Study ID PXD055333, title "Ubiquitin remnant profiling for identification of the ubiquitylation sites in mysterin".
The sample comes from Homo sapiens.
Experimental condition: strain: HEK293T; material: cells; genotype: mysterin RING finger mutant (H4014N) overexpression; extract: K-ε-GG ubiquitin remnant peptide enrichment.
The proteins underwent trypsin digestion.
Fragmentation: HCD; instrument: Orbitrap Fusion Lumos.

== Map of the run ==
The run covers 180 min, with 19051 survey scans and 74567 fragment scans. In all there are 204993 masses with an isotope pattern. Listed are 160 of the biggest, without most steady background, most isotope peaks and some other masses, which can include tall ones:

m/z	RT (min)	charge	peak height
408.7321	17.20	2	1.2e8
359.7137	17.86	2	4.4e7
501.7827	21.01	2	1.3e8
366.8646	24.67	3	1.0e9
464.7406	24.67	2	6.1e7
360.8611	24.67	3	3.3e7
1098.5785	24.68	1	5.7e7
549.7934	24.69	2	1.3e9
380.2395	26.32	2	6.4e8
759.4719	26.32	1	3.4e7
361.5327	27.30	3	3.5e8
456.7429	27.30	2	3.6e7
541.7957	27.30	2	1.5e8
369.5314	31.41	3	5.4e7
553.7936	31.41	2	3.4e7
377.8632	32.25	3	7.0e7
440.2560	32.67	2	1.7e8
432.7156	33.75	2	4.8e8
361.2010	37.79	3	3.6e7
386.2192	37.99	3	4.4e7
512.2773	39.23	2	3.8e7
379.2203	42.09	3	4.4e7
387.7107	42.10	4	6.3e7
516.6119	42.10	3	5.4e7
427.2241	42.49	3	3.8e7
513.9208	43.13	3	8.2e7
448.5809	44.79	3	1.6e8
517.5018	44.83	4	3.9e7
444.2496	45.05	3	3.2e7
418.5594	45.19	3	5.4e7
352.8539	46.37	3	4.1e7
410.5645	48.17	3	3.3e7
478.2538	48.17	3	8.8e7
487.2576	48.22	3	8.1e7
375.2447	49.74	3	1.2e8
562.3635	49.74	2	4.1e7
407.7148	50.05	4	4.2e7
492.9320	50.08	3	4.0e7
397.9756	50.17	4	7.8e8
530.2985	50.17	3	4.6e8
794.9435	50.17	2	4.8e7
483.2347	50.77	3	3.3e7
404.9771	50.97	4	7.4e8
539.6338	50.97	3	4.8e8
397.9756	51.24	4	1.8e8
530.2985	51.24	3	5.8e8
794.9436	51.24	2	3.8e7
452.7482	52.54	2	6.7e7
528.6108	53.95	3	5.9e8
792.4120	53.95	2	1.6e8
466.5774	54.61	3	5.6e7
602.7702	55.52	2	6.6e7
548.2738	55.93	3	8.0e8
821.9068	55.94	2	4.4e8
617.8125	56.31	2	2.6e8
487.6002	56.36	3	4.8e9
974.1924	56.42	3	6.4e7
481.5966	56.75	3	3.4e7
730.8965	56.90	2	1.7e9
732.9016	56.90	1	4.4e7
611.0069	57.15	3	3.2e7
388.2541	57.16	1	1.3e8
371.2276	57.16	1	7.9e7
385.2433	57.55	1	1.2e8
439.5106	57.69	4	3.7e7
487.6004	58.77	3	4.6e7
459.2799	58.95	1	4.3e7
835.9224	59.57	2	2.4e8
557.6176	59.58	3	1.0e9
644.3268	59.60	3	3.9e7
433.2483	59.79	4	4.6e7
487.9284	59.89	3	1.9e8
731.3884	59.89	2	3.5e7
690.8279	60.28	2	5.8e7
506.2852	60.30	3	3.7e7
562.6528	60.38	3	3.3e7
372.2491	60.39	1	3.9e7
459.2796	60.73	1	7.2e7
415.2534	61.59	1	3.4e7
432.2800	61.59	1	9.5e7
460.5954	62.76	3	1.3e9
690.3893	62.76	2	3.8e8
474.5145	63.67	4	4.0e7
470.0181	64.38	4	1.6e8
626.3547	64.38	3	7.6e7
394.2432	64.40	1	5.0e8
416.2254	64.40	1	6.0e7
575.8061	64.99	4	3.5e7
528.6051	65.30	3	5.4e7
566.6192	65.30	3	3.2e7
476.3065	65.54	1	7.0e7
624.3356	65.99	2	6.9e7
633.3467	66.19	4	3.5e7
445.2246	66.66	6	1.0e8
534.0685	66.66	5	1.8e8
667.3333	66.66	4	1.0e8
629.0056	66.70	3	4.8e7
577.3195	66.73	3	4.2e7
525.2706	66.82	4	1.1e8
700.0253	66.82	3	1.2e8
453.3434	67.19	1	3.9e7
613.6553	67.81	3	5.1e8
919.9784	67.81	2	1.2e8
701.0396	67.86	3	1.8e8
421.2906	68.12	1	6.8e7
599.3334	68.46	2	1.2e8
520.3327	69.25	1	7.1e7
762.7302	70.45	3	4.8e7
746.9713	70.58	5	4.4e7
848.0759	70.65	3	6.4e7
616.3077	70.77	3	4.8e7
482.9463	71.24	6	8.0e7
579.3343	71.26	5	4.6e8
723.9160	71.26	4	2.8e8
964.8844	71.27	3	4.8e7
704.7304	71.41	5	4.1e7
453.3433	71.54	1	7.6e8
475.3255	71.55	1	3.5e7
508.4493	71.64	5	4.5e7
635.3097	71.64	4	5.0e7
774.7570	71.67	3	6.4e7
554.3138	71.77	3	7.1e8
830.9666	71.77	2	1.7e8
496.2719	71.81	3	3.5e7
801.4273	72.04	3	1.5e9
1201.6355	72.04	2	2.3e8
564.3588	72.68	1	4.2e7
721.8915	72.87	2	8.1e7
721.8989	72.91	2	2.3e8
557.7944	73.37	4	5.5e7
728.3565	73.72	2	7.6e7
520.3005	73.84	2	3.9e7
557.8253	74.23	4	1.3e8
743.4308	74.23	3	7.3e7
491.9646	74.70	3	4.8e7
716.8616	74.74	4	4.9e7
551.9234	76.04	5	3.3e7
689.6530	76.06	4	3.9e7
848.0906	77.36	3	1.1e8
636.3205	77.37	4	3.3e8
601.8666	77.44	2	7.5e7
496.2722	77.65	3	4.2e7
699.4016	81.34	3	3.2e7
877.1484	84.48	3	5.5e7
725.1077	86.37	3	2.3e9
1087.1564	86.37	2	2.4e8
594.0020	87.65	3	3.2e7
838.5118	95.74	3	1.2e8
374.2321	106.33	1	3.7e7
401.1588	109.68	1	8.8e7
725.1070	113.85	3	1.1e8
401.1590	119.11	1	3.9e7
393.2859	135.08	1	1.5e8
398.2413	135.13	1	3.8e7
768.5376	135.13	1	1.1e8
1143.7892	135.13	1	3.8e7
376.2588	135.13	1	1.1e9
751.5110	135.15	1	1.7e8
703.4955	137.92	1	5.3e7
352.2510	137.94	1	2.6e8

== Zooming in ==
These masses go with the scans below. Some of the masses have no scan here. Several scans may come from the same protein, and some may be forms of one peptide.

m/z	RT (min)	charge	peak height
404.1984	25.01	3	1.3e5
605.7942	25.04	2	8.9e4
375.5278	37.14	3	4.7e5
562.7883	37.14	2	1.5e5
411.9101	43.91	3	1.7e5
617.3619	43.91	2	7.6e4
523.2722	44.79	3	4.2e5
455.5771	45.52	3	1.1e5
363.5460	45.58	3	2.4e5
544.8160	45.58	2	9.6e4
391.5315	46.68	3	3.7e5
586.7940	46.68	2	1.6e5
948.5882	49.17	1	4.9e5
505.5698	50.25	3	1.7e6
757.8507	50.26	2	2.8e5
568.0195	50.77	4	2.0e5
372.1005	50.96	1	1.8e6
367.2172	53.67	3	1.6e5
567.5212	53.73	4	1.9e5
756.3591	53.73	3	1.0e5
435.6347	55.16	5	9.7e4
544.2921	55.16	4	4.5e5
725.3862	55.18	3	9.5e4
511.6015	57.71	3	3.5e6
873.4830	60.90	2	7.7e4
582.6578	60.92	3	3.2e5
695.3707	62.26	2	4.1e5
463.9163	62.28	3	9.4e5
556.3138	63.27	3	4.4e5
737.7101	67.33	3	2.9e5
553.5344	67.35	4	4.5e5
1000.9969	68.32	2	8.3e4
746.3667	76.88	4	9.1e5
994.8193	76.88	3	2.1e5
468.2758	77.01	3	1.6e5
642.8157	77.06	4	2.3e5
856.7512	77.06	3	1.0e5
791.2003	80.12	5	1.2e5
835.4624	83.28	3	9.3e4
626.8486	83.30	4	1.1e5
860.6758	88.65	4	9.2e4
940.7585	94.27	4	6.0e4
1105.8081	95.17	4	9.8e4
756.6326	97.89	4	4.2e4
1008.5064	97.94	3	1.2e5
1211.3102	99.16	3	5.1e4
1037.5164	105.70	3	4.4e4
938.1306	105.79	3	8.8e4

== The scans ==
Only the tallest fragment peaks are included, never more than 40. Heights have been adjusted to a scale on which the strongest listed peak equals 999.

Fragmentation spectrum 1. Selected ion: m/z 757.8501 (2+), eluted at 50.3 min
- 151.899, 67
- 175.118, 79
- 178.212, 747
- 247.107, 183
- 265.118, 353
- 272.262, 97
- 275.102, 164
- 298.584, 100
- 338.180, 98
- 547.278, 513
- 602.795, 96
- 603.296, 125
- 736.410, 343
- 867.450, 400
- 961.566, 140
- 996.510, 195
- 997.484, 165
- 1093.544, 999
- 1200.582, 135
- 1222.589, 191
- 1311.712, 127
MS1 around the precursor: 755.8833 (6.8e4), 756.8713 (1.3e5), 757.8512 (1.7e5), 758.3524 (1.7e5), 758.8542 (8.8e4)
Proposed sequence: EYEPEMGK(gg)VYR - 0.99
Peak labels: 175.118: y1, 265.118: a2, 275.102: b2-H2O, 338.180: y2, 547.278: y8^2, 602.795: y9-H2O^2, 603.296: y9-H2O^2 iso1, 736.410: y5, 867.450: y6, 1093.544: y8, 1222.589: y9

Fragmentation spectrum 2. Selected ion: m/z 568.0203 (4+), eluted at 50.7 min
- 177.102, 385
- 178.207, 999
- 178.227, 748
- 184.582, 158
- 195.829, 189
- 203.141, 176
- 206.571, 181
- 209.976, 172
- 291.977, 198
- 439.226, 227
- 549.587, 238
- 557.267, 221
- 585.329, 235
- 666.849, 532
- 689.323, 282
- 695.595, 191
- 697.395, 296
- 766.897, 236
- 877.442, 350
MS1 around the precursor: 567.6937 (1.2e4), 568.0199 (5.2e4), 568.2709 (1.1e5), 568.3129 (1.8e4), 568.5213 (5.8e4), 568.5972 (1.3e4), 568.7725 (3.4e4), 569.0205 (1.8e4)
Proposed sequence: GFC(cam)QDESIYK(gg)TEPRPEAK - 0.60
Peak labels: 177.102: a2, 666.849: y10^2, 697.395: y6, 766.897: y12^2

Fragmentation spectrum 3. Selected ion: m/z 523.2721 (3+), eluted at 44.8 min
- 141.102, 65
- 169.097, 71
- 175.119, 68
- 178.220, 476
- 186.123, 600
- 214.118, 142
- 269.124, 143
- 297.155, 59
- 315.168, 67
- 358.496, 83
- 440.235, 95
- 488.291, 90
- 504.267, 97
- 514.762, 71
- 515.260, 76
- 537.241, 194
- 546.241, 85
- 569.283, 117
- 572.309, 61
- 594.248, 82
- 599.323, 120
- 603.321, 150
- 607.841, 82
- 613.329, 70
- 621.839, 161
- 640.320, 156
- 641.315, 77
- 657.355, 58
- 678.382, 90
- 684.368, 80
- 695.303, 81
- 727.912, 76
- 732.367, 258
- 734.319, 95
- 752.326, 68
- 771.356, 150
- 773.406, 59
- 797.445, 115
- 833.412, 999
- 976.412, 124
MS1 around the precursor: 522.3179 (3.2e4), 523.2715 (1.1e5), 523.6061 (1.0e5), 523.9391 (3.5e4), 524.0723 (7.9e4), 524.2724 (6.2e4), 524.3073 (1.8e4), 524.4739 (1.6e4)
Proposed sequence: K(gg)QLEALMAEHQR - 0.90
Peak labels: 175.119: y1, 440.235: y3, 569.283: y4, 613.329: b4, 640.320: y5, 684.368: b5, 771.356: y6, 797.445: b6

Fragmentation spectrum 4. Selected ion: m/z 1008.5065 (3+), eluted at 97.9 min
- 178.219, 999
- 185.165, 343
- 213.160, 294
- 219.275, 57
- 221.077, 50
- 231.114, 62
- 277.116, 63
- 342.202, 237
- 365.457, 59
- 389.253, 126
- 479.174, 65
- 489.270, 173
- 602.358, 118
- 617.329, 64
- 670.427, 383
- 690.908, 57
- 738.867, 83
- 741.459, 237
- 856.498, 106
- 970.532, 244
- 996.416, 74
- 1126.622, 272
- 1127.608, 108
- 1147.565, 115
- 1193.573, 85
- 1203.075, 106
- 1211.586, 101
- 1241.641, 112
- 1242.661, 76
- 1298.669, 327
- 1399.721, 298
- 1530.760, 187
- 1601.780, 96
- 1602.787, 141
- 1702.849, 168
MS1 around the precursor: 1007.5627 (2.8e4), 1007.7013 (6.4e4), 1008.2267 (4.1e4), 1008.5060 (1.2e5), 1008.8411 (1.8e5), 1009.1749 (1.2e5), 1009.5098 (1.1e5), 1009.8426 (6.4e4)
Proposed sequence: IVEFLQSFDEITAMTGDGVNDAPALK(gg)K - 0.99
Peak labels: 185.165: a2, 213.160: b2, 277.116: internal EF, 342.202: b3, 389.253: y2, 489.270: b4, 602.358: b5, 670.427: y5, 741.459: y6, 856.498: y7, 970.532: y8, 1126.622: y10, 1147.565: y21^2, 1203.075: y22-NH3^2, 1211.586: y22^2, 1241.641: y11, 1298.669: y12, 1399.721: y13, 1530.760: y14, 1601.780: y15, 1602.787: y15 iso1, 1702.849: y16

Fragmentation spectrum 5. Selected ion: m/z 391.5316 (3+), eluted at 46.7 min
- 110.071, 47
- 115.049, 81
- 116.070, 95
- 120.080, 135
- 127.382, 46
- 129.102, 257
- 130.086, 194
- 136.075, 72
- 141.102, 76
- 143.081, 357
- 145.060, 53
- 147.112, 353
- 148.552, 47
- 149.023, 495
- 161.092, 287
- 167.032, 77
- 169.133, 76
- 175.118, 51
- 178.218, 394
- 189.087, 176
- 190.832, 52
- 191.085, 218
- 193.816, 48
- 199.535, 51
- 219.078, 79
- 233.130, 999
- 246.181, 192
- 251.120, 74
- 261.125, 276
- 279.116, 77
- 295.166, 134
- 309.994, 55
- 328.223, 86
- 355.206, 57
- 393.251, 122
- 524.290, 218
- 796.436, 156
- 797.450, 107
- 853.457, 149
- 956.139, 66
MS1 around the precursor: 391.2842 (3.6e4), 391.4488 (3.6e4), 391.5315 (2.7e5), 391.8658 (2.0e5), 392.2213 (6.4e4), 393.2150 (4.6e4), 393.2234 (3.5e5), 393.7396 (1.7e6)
Proposed sequence: TSMSK(gg)MFVK - 0.99
Peak labels: 120.080: immonium F, 129.102: y1-H2O, 130.086: y1-NH3, 147.112: y1, 161.092: a2, 189.087: b2, 246.181: y2, 393.251: y3, 524.290: y4, 853.457: y6

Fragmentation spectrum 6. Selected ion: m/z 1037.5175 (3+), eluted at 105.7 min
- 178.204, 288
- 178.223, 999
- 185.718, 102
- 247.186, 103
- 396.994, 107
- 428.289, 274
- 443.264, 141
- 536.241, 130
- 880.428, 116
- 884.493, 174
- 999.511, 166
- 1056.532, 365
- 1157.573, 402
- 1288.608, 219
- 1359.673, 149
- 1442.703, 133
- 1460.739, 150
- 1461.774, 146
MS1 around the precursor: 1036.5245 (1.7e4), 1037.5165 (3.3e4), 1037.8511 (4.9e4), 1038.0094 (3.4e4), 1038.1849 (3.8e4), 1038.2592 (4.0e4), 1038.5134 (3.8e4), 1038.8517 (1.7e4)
Proposed sequence: SK(gg)IVEFLQSFDEITAMTGDGVNDAPALK - 0.90
Peak labels: 428.289: y4, 443.264: b3, 884.493: y9, 999.511: y10, 1056.532: y11, 1157.573: y12, 1288.608: y13, 1359.673: y14, 1442.703: y15-H2O

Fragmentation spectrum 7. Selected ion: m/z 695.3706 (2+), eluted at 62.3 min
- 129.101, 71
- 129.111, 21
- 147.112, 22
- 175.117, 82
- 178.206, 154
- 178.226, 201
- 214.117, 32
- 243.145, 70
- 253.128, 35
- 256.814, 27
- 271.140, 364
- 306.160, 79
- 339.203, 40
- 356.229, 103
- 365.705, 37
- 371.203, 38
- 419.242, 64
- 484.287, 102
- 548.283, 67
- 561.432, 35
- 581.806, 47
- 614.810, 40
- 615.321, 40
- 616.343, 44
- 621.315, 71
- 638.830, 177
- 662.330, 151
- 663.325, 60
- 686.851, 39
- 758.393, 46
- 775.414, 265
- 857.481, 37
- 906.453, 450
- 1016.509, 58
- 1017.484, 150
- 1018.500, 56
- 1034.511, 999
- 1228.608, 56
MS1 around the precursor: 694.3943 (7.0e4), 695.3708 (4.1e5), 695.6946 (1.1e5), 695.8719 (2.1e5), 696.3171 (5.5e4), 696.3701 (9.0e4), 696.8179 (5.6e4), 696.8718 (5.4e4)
Proposed sequence: LK(gg)QMLNELMR - 0.99
Peak labels: 175.117: y1, 306.160: y2, 339.203: b2-NH3, 356.229: b2, 371.203: internal K(gg)Q, 419.242: y3, 484.287: b3, 548.283: y4, 615.321: b4, 638.830: y9^2, 662.330: y5, 686.851: prec-NH3^2, 758.393: y6-NH3, 775.414: y6, 906.453: y7, 1016.509: y8-H2O, 1017.484: y8-NH3, 1034.511: y8

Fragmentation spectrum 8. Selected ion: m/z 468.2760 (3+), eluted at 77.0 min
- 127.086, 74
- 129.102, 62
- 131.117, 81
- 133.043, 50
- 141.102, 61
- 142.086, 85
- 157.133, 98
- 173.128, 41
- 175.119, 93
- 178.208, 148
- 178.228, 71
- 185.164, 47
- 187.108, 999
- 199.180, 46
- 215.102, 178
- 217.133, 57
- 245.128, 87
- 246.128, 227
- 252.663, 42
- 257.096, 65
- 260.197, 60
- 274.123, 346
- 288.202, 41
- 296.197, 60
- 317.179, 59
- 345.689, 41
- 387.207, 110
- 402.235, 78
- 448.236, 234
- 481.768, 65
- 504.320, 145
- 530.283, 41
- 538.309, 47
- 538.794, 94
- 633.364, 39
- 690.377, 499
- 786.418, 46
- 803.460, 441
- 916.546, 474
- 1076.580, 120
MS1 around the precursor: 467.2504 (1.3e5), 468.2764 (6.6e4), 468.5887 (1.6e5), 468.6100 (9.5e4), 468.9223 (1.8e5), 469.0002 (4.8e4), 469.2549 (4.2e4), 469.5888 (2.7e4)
Proposed sequence: AIMK(gg)EVIPFLK - 0.90
Peak labels: 129.102: y1-H2O, 157.133: a2, 252.663: y4^2, 260.197: y2, 504.320: y4, 786.418: b6

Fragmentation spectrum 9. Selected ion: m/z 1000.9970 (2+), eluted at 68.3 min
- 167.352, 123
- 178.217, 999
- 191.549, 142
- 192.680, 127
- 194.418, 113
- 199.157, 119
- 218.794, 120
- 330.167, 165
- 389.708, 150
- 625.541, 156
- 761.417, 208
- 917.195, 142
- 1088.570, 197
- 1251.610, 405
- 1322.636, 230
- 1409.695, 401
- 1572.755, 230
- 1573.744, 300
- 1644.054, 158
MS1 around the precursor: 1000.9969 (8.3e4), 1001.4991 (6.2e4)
Proposed sequence: SIEVYSAYNNVK(gg)AC(cam)LR - 0.90
Peak labels: 330.167: b3, 761.417: y5, 1088.570: y8, 1251.610: y9, 1409.695: y11, 1572.755: y12

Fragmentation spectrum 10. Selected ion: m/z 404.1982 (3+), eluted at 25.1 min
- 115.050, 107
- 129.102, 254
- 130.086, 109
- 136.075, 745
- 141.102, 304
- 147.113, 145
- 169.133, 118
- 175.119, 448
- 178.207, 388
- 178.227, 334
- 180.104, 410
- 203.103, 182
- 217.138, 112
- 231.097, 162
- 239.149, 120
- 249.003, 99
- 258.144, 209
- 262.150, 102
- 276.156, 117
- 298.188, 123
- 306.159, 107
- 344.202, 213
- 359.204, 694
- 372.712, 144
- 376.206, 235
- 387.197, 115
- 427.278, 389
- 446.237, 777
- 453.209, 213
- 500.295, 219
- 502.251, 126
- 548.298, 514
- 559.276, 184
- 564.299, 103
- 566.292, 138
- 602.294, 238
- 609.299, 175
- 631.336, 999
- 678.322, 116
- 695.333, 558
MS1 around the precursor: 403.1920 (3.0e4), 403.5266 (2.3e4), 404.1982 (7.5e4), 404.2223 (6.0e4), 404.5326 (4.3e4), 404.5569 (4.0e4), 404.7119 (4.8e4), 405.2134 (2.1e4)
Proposed sequence: K(gg)SGQSYSPSR - 0.99
Peak labels: 136.075: immonium Y, 175.119: y1, 180.104: y3^2, 262.150: y2, 359.204: y3, 387.197: b3, 446.237: y4, 602.294: b5, 609.299: y5, 678.322: y6-H2O

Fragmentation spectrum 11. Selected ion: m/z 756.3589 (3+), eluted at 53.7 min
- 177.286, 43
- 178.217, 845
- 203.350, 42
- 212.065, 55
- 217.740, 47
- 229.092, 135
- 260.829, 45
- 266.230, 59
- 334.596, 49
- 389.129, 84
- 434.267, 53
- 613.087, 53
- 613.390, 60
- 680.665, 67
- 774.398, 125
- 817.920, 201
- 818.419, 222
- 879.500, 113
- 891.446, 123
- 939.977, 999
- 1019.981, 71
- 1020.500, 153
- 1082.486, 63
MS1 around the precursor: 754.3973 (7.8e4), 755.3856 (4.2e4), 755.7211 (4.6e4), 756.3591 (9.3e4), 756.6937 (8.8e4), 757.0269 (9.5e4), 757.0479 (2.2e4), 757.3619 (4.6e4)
Proposed sequence: NNC(cam)PFSADENYRPLAK(gg)TR - 0.90
Peak labels: 212.065: b2-NH3, 229.092: b2, 389.129: b3, 774.398: y12^2, 817.920: y13^2, 818.419: y13^2 iso1, 891.446: y14^2, 939.977: y15^2, 1019.981: y16^2

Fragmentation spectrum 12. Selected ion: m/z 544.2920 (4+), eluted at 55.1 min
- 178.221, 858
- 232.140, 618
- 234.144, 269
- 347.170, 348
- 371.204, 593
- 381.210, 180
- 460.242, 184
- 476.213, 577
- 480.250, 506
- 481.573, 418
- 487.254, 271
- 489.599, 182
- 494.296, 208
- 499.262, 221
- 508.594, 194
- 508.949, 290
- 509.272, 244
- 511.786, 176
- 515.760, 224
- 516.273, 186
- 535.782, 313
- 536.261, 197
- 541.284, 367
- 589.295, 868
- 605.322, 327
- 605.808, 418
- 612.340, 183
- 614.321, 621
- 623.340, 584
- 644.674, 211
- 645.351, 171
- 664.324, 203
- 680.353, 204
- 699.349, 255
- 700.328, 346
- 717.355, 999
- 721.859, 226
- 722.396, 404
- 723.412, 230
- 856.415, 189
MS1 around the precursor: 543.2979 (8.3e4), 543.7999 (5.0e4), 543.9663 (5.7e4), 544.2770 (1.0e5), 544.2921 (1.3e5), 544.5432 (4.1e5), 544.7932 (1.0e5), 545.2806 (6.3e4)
Proposed sequence: KPSASERLPDEK(gg)VELFSK - 0.90
Peak labels: 234.144: y2, 381.210: y3, 494.296: y4, 541.284: b10^2, 605.322: y5-H2O, 605.808: b11^2, 623.340: y5, 722.396: y6

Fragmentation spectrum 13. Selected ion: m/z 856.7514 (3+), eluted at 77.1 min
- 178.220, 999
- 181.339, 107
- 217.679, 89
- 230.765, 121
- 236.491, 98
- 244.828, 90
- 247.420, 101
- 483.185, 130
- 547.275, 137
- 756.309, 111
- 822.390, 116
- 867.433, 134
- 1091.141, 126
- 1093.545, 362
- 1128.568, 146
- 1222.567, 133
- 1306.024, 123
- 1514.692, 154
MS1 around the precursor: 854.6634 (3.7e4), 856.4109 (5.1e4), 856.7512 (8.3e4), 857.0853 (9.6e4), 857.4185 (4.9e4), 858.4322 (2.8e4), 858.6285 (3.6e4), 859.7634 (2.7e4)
Compared with scan 1, the neutral mass is about 1053.55 Da heavier. The peaks in common include scan 1's y8, y8^2 and y9.
Proposed sequence: NAENAIEALKEYEPEMGK(gg)VYR - 0.60
Peak labels: 483.185: b5-NH3, 547.275: y8^2, 1093.545: y8, 1222.567: y9, 1514.692: y11

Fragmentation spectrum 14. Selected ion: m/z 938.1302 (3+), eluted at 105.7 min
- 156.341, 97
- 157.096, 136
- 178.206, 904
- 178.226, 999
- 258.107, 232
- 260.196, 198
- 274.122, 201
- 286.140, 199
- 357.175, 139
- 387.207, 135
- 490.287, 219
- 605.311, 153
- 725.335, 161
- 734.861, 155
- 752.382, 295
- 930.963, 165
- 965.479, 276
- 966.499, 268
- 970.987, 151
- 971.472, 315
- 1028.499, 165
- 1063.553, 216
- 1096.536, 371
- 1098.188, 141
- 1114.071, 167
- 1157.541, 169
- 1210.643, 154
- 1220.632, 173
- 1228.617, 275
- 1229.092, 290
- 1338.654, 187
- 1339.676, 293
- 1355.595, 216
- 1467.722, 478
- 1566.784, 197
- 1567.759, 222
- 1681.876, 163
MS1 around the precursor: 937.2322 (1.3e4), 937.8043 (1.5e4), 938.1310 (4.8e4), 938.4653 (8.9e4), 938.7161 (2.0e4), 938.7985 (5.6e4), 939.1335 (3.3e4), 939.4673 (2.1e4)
Proposed sequence: VGEATETALTC(cam)LVEK(gg)MNVFDTELK - 0.99
Peak labels: 157.096: b2, 258.107: internal GEA, 260.196: y2, 286.140: b3, 357.175: b4, 490.287: y4, 605.311: y5, 752.382: y6, 965.479: y8, 970.987: y15^2, 1096.536: y9, 1228.617: y20^2, 1338.654: y10, 1467.722: y11, 1566.784: y12

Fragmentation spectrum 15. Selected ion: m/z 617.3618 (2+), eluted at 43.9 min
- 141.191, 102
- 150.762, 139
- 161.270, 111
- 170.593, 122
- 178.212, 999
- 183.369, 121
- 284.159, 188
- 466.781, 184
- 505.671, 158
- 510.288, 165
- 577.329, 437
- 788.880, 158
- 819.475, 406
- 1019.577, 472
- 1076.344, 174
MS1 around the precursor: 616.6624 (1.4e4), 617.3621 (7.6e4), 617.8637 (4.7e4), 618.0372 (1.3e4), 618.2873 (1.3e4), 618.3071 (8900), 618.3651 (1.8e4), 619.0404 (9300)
Proposed sequence: LTSIK(gg)STTLR - 0.90
Peak labels: 284.159: b3-H2O, 466.781: y7^2, 510.288: y8^2, 577.329: y5, 819.475: y6, 1019.577: y8

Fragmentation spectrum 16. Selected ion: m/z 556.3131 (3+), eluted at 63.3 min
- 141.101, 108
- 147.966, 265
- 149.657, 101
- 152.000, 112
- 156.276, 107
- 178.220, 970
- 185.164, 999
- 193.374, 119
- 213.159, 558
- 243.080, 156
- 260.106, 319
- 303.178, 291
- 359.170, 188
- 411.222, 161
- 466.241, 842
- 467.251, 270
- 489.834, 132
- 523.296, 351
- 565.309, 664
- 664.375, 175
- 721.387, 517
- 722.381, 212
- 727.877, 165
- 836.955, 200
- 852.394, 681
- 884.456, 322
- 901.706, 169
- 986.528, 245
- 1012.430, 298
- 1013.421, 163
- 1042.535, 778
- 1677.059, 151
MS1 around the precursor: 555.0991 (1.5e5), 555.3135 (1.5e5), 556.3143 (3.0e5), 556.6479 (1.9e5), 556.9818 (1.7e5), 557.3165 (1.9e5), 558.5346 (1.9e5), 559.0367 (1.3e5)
Proposed sequence: LVLGK(gg)GTYGVVYAGR - 0.99
Peak labels: 185.164: a2, 213.159: b2, 303.178: y3, 466.241: y4, 565.309: y5, 664.375: y6, 721.387: y7, 884.456: y8, 986.528: b9-NH3, 1042.535: y10

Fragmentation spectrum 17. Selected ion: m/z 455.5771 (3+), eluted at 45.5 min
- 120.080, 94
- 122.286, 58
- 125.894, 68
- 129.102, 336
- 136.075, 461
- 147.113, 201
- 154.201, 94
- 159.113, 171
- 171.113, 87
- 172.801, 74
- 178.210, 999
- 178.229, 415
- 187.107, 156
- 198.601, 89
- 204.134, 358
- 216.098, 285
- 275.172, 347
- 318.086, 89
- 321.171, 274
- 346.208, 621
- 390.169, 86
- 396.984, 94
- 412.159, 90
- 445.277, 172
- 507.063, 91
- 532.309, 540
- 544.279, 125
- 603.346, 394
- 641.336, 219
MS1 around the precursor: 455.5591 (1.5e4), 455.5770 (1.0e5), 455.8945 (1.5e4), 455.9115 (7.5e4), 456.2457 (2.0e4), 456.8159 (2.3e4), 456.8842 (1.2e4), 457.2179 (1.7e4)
Proposed sequence: NEK(gg)YLASVAAGK - 0.99
Peak labels: 129.102: y1-H2O, 136.075: immonium Y, 147.113: y1, 171.113: internal VA, 187.107: y2-NH3, 204.134: y2, 216.098: a2, 275.172: y3, 346.208: y4, 445.277: y5, 532.309: y6, 603.346: y7

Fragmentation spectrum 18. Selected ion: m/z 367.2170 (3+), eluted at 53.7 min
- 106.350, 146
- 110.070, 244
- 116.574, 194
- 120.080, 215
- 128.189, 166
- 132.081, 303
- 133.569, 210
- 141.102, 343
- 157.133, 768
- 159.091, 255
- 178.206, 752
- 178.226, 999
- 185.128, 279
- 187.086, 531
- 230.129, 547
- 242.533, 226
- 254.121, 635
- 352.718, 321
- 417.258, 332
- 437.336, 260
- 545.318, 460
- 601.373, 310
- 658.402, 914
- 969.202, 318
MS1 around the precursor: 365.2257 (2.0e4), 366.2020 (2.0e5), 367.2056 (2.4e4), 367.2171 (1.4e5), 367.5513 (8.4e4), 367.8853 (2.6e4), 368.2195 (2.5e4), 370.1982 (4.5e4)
Proposed sequence: no peptide assigned

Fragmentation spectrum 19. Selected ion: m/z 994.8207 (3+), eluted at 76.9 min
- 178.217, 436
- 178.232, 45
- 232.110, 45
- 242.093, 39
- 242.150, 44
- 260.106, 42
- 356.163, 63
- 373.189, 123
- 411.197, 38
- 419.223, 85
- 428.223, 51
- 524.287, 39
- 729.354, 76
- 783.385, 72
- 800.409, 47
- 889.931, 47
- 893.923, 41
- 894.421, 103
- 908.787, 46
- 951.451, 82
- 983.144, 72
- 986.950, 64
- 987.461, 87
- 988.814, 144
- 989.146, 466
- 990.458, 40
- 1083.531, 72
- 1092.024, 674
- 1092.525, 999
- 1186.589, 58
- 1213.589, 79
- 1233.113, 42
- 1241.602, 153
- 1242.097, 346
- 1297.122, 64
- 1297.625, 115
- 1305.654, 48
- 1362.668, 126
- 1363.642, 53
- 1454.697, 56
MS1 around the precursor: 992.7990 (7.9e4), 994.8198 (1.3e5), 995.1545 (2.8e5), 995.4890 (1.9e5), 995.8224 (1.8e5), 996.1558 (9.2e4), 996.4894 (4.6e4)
Proposed sequence: QMLQGK(gg)PLADTMRPDTLQDYFGQSK - 0.90
Peak labels: 232.110: a2, 242.093: b2-H2O, 242.150: internal LQ, 260.106: b2, 356.163: b3-NH3, 373.189: b3, 419.223: y4, 428.223: internal QGK(gg), 729.354: y6, 783.385: b6-NH3, 800.409: b6, 889.931: b15-H2O^2, 893.923: y15^2, 986.950: y17^2, 988.814: prec-H2O^3, 989.146: prec-NH3^3, 1092.024: y19^2, 1092.525: y19^2 iso1, 1241.602: y21^2, 1242.097: y21^2 iso1, 1297.122: y22-NH3^2, 1297.625: y22-NH3^2 iso1

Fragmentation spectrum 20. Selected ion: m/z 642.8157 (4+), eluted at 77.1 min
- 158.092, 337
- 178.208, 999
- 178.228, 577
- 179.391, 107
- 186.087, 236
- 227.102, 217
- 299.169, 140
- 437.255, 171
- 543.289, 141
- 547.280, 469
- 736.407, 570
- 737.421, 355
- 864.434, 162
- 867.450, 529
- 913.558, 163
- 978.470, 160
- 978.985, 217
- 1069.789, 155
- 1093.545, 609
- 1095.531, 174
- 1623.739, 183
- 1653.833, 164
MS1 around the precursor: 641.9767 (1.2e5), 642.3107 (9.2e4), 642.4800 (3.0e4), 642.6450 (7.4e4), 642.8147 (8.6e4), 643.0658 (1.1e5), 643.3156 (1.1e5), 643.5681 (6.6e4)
Compared with scan 1, this peptide measures about 1053.55 Da heavier. The peaks in common include scan 1's y5, y6, y8 and y8^2.
Proposed sequence: NAENAIEALKEYEPEMGK(gg)VYR - 0.90
Peak labels: 158.092: a2, 186.087: b2, 227.102: internal EP, 299.169: internal NAI, 437.255: y3, 547.280: y8^2, 736.407: y5, 867.450: y6, 978.470: y15^2, 1093.545: y8

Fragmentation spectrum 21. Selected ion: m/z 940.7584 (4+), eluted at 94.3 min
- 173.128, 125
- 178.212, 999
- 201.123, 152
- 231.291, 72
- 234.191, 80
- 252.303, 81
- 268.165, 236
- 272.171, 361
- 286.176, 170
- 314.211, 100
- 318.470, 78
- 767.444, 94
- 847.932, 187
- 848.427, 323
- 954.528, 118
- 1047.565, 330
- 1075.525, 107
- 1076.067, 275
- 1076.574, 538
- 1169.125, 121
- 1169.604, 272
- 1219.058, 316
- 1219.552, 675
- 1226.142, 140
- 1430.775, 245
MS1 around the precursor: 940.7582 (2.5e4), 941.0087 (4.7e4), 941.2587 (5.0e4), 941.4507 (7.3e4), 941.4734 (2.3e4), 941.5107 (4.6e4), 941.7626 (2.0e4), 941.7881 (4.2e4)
Proposed sequence: SLLETNEIPSLILWGPPGC(cam)GKTTLAHIIASNSK(gg)K - 0.30; else SLLETNEIPSLILWGPPGC(cam)GK(gg)TTLAHIIASNSKK - 0.25
The doubt is over which residue is modified.
Peak labels for the first candidate: 173.128: a2, 201.123: b2, 268.165: internal TLA-H2O, 286.176: internal TLA, 314.211: b3, 1047.565: y19^2, 1076.067: y20^2, 1076.574: y20^2 iso1, 1169.125: y21^2, 1430.775: y26^2

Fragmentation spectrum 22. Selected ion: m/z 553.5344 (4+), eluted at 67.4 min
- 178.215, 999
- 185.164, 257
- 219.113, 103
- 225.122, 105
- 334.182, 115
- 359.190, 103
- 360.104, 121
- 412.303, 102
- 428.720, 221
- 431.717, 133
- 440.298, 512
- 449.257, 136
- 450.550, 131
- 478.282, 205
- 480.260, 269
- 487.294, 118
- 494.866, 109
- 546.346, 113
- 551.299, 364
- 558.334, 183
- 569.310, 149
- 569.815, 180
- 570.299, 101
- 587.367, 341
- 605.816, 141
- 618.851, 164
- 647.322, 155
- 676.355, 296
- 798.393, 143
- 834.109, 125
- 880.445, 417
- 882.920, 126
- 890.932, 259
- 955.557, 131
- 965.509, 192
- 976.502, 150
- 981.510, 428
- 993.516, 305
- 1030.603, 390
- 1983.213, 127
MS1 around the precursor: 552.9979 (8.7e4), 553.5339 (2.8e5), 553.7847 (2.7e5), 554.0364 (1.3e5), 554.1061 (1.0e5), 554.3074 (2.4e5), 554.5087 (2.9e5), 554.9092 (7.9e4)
Proposed sequence: RIGIFGQDEDVTSK(gg)AFTGR - 0.90
Peak labels: 360.104: internal DED, 412.303: a4, 440.298: b4, 480.260: y4, 551.299: y5, 587.367: b5, 981.510: y8

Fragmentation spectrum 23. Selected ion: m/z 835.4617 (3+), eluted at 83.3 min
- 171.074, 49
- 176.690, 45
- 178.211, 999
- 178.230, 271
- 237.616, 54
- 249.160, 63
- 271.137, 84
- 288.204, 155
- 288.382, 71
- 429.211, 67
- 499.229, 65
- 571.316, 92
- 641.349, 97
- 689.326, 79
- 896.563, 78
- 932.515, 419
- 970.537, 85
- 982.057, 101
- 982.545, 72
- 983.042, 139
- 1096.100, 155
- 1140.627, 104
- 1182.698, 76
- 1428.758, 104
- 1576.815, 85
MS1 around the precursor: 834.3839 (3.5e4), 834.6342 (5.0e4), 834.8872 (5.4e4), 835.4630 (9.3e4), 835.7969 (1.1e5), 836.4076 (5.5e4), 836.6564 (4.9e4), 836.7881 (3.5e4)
Proposed sequence: AK(gg)DIVPGDIVEIAVGDKVPADIR - 0.90
Peak labels: 288.204: y2, 429.211: b3, 571.316: y5, 641.349: b5, 932.515: y18^2, 970.537: y9, 982.057: y19^2, 1096.100: y21^2, 1140.627: y11

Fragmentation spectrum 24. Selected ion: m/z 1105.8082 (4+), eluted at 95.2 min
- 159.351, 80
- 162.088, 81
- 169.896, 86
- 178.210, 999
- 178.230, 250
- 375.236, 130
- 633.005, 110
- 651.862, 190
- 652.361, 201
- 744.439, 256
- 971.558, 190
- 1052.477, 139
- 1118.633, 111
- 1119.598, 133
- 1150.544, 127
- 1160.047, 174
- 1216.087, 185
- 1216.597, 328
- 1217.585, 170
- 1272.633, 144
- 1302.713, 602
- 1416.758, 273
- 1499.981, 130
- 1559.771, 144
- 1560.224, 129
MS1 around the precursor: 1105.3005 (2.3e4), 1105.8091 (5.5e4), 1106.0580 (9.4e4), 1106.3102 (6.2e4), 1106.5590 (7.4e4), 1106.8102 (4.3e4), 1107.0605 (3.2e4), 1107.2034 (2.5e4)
Proposed sequence: FNK(gg)SQQDTFLPHVEC(cam)GTITLIGATTENPSFQVNAALLSR via the M+1 peak - 0.90
Peak labels: 375.236: y3, 651.862: y12^2, 652.361: y12^2 iso1, 744.439: y7, 971.558: y9, 1052.477: b17^2, 1118.633: y10, 1119.598: y31^3, 1150.544: b19-H2O^2, 1216.087: b20^2, 1216.597: b20^2 iso1, 1272.633: b21^2, 1302.713: y12, 1416.758: y13

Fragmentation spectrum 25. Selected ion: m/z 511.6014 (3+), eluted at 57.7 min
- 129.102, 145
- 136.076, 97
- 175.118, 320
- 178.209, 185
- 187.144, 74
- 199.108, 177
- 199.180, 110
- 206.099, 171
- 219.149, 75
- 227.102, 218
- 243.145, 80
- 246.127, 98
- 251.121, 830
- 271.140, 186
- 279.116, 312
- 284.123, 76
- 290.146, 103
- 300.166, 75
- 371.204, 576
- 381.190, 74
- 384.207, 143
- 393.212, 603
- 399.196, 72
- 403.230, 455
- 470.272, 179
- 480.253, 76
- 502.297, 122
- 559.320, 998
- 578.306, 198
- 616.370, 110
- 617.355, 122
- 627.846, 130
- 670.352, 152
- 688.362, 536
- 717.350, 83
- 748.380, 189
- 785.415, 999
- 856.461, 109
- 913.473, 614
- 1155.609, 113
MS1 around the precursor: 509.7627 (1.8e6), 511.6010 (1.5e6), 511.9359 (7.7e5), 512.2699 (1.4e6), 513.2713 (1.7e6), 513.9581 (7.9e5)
Proposed sequence: MFVK(gg)GAPEGVIDR - 0.99
Peak labels: 175.118: y1, 199.108: internal PE-CO, 227.102: internal PE, 251.121: a2, 279.116: b2, 284.123: internal PEG, 290.146: y2, 300.166: internal K(gg)G, 371.204: internal K(gg)GA, 384.207: y7-H2O^2, 393.212: y7^2, 403.230: y3, 470.272: internal VK(gg)GA, 502.297: y4, 559.320: y5, 578.306: y10^2, 627.846: y11^2, 670.352: y6-H2O, 688.362: y6, 748.380: b6, 785.415: y7, 913.473: y9, 1155.609: y10

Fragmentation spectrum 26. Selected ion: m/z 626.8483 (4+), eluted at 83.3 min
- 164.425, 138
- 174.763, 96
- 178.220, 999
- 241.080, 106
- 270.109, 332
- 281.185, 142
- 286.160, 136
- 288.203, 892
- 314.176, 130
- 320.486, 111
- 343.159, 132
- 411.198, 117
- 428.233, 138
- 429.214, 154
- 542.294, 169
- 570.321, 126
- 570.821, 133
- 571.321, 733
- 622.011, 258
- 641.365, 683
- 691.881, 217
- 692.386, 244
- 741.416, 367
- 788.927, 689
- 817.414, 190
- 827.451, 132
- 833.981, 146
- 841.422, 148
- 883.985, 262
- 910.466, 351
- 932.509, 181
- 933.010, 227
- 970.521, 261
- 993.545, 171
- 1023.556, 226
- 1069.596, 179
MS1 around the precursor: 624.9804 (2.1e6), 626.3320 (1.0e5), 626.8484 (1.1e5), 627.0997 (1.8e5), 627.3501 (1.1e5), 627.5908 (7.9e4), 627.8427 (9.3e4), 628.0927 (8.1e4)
The same neutral mass as scan 23, in a different charge state and at about the same time. The peaks in common include scan 23's b3, b5, y2, y5, y9 and y18^2.
Proposed sequence: AK(gg)DIVPGDIVEIAVGDKVPADIR - 0.99
Peak labels: 270.109: internal PGD, 286.160: y5^2, 288.203: y2, 314.176: b2, 343.159: internal AVGD, 411.198: b3-H2O, 429.214: b3, 542.294: b4, 570.321: internal K(gg)DIV, 570.821: y11^2, 571.321: y5, 622.011: y18^3, 641.365: b5, 691.881: y13^2, 692.386: y13^2 iso1, 741.416: y14^2, 883.985: y17^2, 910.466: b8, 932.509: y18^2, 933.010: y18^2 iso1, 970.521: y9, 1023.556: b9, 1069.596: y10

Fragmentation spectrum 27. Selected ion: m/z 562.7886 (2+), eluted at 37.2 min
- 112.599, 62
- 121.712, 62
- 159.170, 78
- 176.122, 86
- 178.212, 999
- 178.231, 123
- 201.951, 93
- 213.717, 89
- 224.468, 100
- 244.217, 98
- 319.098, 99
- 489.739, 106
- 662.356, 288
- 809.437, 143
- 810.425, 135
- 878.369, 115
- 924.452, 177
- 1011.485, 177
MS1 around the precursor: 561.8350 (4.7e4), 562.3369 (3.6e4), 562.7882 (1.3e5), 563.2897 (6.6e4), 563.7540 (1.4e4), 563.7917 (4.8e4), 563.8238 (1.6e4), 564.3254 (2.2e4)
Proposed sequence: ISDFGTSK(gg)R - 0.99
Peak labels: 662.356: y5, 809.437: y6, 924.452: y7, 1011.485: y8

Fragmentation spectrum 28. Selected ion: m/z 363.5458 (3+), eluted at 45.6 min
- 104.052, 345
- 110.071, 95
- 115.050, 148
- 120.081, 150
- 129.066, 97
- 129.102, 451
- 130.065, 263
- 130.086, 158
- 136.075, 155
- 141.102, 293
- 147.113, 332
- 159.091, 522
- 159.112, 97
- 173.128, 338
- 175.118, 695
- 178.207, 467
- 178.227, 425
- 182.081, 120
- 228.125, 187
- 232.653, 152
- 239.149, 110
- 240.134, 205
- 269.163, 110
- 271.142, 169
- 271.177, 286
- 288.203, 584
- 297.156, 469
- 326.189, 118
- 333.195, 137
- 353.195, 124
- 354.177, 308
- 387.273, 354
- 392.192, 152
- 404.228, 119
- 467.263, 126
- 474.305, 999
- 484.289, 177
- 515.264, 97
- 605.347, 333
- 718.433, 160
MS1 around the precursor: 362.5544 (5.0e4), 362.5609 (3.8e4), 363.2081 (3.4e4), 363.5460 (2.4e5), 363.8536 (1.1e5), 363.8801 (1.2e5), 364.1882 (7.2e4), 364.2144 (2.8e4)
Proposed sequence: QK(gg)IMSVIR - 0.98
Peak labels: 104.052: immonium M, 175.118: y1, 271.177: y2-NH3, 288.203: y2, 353.195: b2-H2O, 354.177: b2-NH3, 387.273: y3, 467.263: b3-NH3, 474.305: y4, 484.289: b3, 605.347: y5, 718.433: y6

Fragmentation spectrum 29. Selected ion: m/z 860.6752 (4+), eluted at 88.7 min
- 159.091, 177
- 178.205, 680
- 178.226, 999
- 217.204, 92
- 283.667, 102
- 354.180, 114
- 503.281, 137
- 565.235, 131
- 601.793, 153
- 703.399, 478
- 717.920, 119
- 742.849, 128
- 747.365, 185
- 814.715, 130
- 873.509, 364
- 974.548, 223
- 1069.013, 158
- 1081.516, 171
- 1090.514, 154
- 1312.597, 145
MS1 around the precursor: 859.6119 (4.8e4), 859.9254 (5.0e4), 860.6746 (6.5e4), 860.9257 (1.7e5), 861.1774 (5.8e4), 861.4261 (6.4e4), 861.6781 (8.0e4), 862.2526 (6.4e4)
Proposed sequence: (ac)-MENAHTK(gg)TVEEVLGHFGVNESTGLSLEQVK - 0.60
Peak labels: 503.281: y4, 703.399: y6, 873.509: y8, 974.548: y9, 1312.597: b23^2

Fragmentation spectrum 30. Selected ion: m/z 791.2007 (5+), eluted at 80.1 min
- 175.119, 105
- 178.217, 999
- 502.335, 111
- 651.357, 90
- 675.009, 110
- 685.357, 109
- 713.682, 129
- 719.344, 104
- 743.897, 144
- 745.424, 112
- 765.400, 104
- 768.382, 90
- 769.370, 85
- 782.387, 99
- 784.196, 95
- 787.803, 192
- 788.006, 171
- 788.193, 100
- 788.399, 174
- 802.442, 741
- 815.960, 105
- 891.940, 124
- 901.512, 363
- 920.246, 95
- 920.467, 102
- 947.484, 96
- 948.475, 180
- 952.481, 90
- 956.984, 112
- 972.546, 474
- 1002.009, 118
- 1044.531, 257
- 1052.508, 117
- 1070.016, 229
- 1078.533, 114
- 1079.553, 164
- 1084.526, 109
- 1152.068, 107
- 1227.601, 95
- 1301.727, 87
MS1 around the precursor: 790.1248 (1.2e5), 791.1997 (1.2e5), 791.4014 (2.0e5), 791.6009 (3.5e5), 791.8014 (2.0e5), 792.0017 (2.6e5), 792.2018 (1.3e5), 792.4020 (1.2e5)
Proposed sequence: QM(ox)LQGKPLADTMRPDTLQDYFGQSK(gg)AVGQDTLLR - 0.60; else QMLQGKPLADTM(ox)RPDTLQDYFGQSK(gg)AVGQDTLLR - 0.25
The doubt is over which residue is modified.
Peak labels for the first candidate: 175.119: y1, 502.335: y4, 651.357: y11^2, 719.344: b19^3, 743.897: y13^2, 745.424: y6, 782.387: b7-NH3, 787.803: prec-NH3^5, 788.006: prec-NH3^5 iso1, 802.442: y7, 891.940: b16-NH3^2, 901.512: y8, 947.484: y16-H2O^2, 948.475: b17-NH3^2, 956.984: b17^2, 972.546: y9, 1070.016: b19-NH3^2, 1078.533: b19^2, 1301.727: y11

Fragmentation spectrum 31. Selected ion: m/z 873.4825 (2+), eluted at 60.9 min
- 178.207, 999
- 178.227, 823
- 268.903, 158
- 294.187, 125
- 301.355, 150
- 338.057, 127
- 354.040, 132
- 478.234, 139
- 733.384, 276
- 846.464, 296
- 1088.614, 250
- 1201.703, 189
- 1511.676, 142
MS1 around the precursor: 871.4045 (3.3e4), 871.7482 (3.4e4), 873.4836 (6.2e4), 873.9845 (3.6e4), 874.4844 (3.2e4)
Proposed sequence: LTMAQLK(gg)ISQGNISK - 0.90
Peak labels: 733.384: y7, 846.464: y8, 1088.614: y9, 1201.703: y10

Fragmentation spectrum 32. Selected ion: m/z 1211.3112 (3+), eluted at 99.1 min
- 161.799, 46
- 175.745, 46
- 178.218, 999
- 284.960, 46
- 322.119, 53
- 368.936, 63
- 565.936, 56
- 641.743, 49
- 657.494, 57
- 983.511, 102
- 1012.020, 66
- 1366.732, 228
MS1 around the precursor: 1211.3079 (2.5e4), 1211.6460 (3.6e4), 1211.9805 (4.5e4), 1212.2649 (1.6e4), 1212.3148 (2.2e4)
Proposed sequence: SLLETNEIPSLILWGPPGC(cam)GK(gg)TTLAHIIASNSK - 0.60
Peak labels: 983.511: y18^2, 1012.020: y19^2, 1366.732: y25^2

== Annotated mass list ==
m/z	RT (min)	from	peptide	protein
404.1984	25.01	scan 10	K(gg)SGQSYSPSR	WRNIP1
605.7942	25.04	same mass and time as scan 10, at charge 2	K(gg)SGQSYSPSR	WRNIP1
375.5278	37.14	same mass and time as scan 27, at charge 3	ISDFGTSK(gg)R	MAP3K6 (or a close relative)
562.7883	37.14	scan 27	ISDFGTSK(gg)R	MAP3K6 (or a close relative)
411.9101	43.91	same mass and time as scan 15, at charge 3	LTSIK(gg)STTLR	ATP2A2
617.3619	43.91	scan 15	LTSIK(gg)STTLR	ATP2A2
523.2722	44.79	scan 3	K(gg)QLEALMAEHQR	PCM1
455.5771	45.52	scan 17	NEK(gg)YLASVAAGK	TOPBP1
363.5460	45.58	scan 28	QK(gg)IMSVIR	ATP2A2
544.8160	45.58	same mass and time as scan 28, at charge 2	QK(gg)IMSVIR	ATP2A2
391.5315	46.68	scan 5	TSMSK(gg)MFVK	ATP2A2
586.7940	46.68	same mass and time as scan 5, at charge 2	TSMSK(gg)MFVK	ATP2A2
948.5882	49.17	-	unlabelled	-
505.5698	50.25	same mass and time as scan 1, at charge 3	EYEPEMGK(gg)VYR	ATP2A2 (or a close relative)
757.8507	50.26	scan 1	EYEPEMGK(gg)VYR	ATP2A2 (or a close relative)
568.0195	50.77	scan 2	GFC(cam)QDESIYK(gg)TEPRPEAK (uncertain)	TOPBP1, if the peptide is right
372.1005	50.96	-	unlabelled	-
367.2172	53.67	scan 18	unlabelled	-
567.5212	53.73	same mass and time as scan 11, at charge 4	NNC(cam)PFSADENYRPLAK(gg)TR	PCM1
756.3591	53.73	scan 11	NNC(cam)PFSADENYRPLAK(gg)TR	PCM1
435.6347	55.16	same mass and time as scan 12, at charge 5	KPSASERLPDEK(gg)VELFSK	PCM1
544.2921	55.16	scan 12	KPSASERLPDEK(gg)VELFSK	PCM1
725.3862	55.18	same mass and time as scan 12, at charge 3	KPSASERLPDEK(gg)VELFSK	PCM1
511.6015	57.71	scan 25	MFVK(gg)GAPEGVIDR	ATP2A2 (or a close relative)
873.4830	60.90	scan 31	LTMAQLK(gg)ISQGNISK	SRP72
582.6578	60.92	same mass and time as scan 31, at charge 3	LTMAQLK(gg)ISQGNISK	SRP72
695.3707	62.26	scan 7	LK(gg)QMLNELMR	PCM1
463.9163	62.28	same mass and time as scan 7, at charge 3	LK(gg)QMLNELMR	PCM1
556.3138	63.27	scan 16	LVLGK(gg)GTYGVVYAGR	MAP3K6
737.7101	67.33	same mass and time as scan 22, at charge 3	RIGIFGQDEDVTSK(gg)AFTGR	ATP2A2
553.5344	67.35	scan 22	RIGIFGQDEDVTSK(gg)AFTGR	ATP2A2
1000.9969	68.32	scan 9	SIEVYSAYNNVK(gg)AC(cam)LR	WRNIP1
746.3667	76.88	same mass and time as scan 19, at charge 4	QMLQGK(gg)PLADTMRPDTLQDYFGQSK	WRNIP1
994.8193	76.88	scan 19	QMLQGK(gg)PLADTMRPDTLQDYFGQSK	WRNIP1
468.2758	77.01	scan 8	AIMK(gg)EVIPFLK	PCM1
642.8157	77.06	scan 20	NAENAIEALKEYEPEMGK(gg)VYR	ATP2A2 (or a close relative)
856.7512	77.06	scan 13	NAENAIEALKEYEPEMGK(gg)VYR (uncertain)	ATP2A2 (or a close relative), if the peptide is right
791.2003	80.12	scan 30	QM(ox)LQGKPLADTMRPDTLQDYFGQSK(gg)AVGQDTLLR (site uncertain)	WRNIP1
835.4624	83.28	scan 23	AK(gg)DIVPGDIVEIAVGDKVPADIR	ATP2A2
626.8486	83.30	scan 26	AK(gg)DIVPGDIVEIAVGDKVPADIR	ATP2A2
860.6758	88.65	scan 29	(ac)-MENAHTK(gg)TVEEVLGHFGVNESTGLSLEQVK (uncertain)	ATP2A2, if the peptide is right
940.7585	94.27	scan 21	SLLETNEIPSLILWGPPGC(cam)GKTTLAHIIASNSK(gg)K (only a guess)	WRNIP1, if the peptide is right
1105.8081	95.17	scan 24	FNK(gg)SQQDTFLPHVEC(cam)GTITLIGATTENPSFQVNAALLSR via the M+1 peak	WRNIP1
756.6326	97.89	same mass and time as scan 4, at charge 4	IVEFLQSFDEITAMTGDGVNDAPALK(gg)K	ATP2A2
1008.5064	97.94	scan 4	IVEFLQSFDEITAMTGDGVNDAPALK(gg)K	ATP2A2
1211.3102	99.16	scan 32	SLLETNEIPSLILWGPPGC(cam)GK(gg)TTLAHIIASNSK (uncertain)	WRNIP1, if the peptide is right
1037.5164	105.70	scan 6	SK(gg)IVEFLQSFDEITAMTGDGVNDAPALK	ATP2A2
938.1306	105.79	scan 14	VGEATETALTC(cam)LVEK(gg)MNVFDTELK	ATP2A2

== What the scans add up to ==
- Scans 1, 4, 5, 6, 14, 15, 20, 22, 23, 25, 26 and 28: 11 peptides of Sarcoplasmic/endoplasmic reticulum calcium ATPase 2 (ATP2A2, P16615). These scans cover residues 111-131, 142-174, 437-460, 506-523, 542-549, 637-655 and 684-712 of its 1042 residues. 3 of the peptides could also come from a close relative. Scans 13 and 29 may belong here too.
- Scans 3, 7, 8, 11 and 12: 5 peptides of Pericentriolar material 1 protein (PCM1, Q15154). These scans cover residues 382-399, 841-852, 955-972, 1075-1084 and 1599-1609 of its 2024 residues.
- Scans 9, 10, 19, 24 and 30: 5 peptides of ATPase WRNIP1 (WRNIP1, Q96S55). These scans cover residues 220-253, 333-371, 464-473 and 590-605 of its 665 residues. Scans 21 and 32 may belong here too.
- Scans 16 and 27: 2 peptides of Mitogen-activated protein kinase kinase kinase 6 (MAP3K6, O95382). These scans cover residues 652-666 and 788-796 of its 1288 residues. 1 of the peptides could also come from a close relative.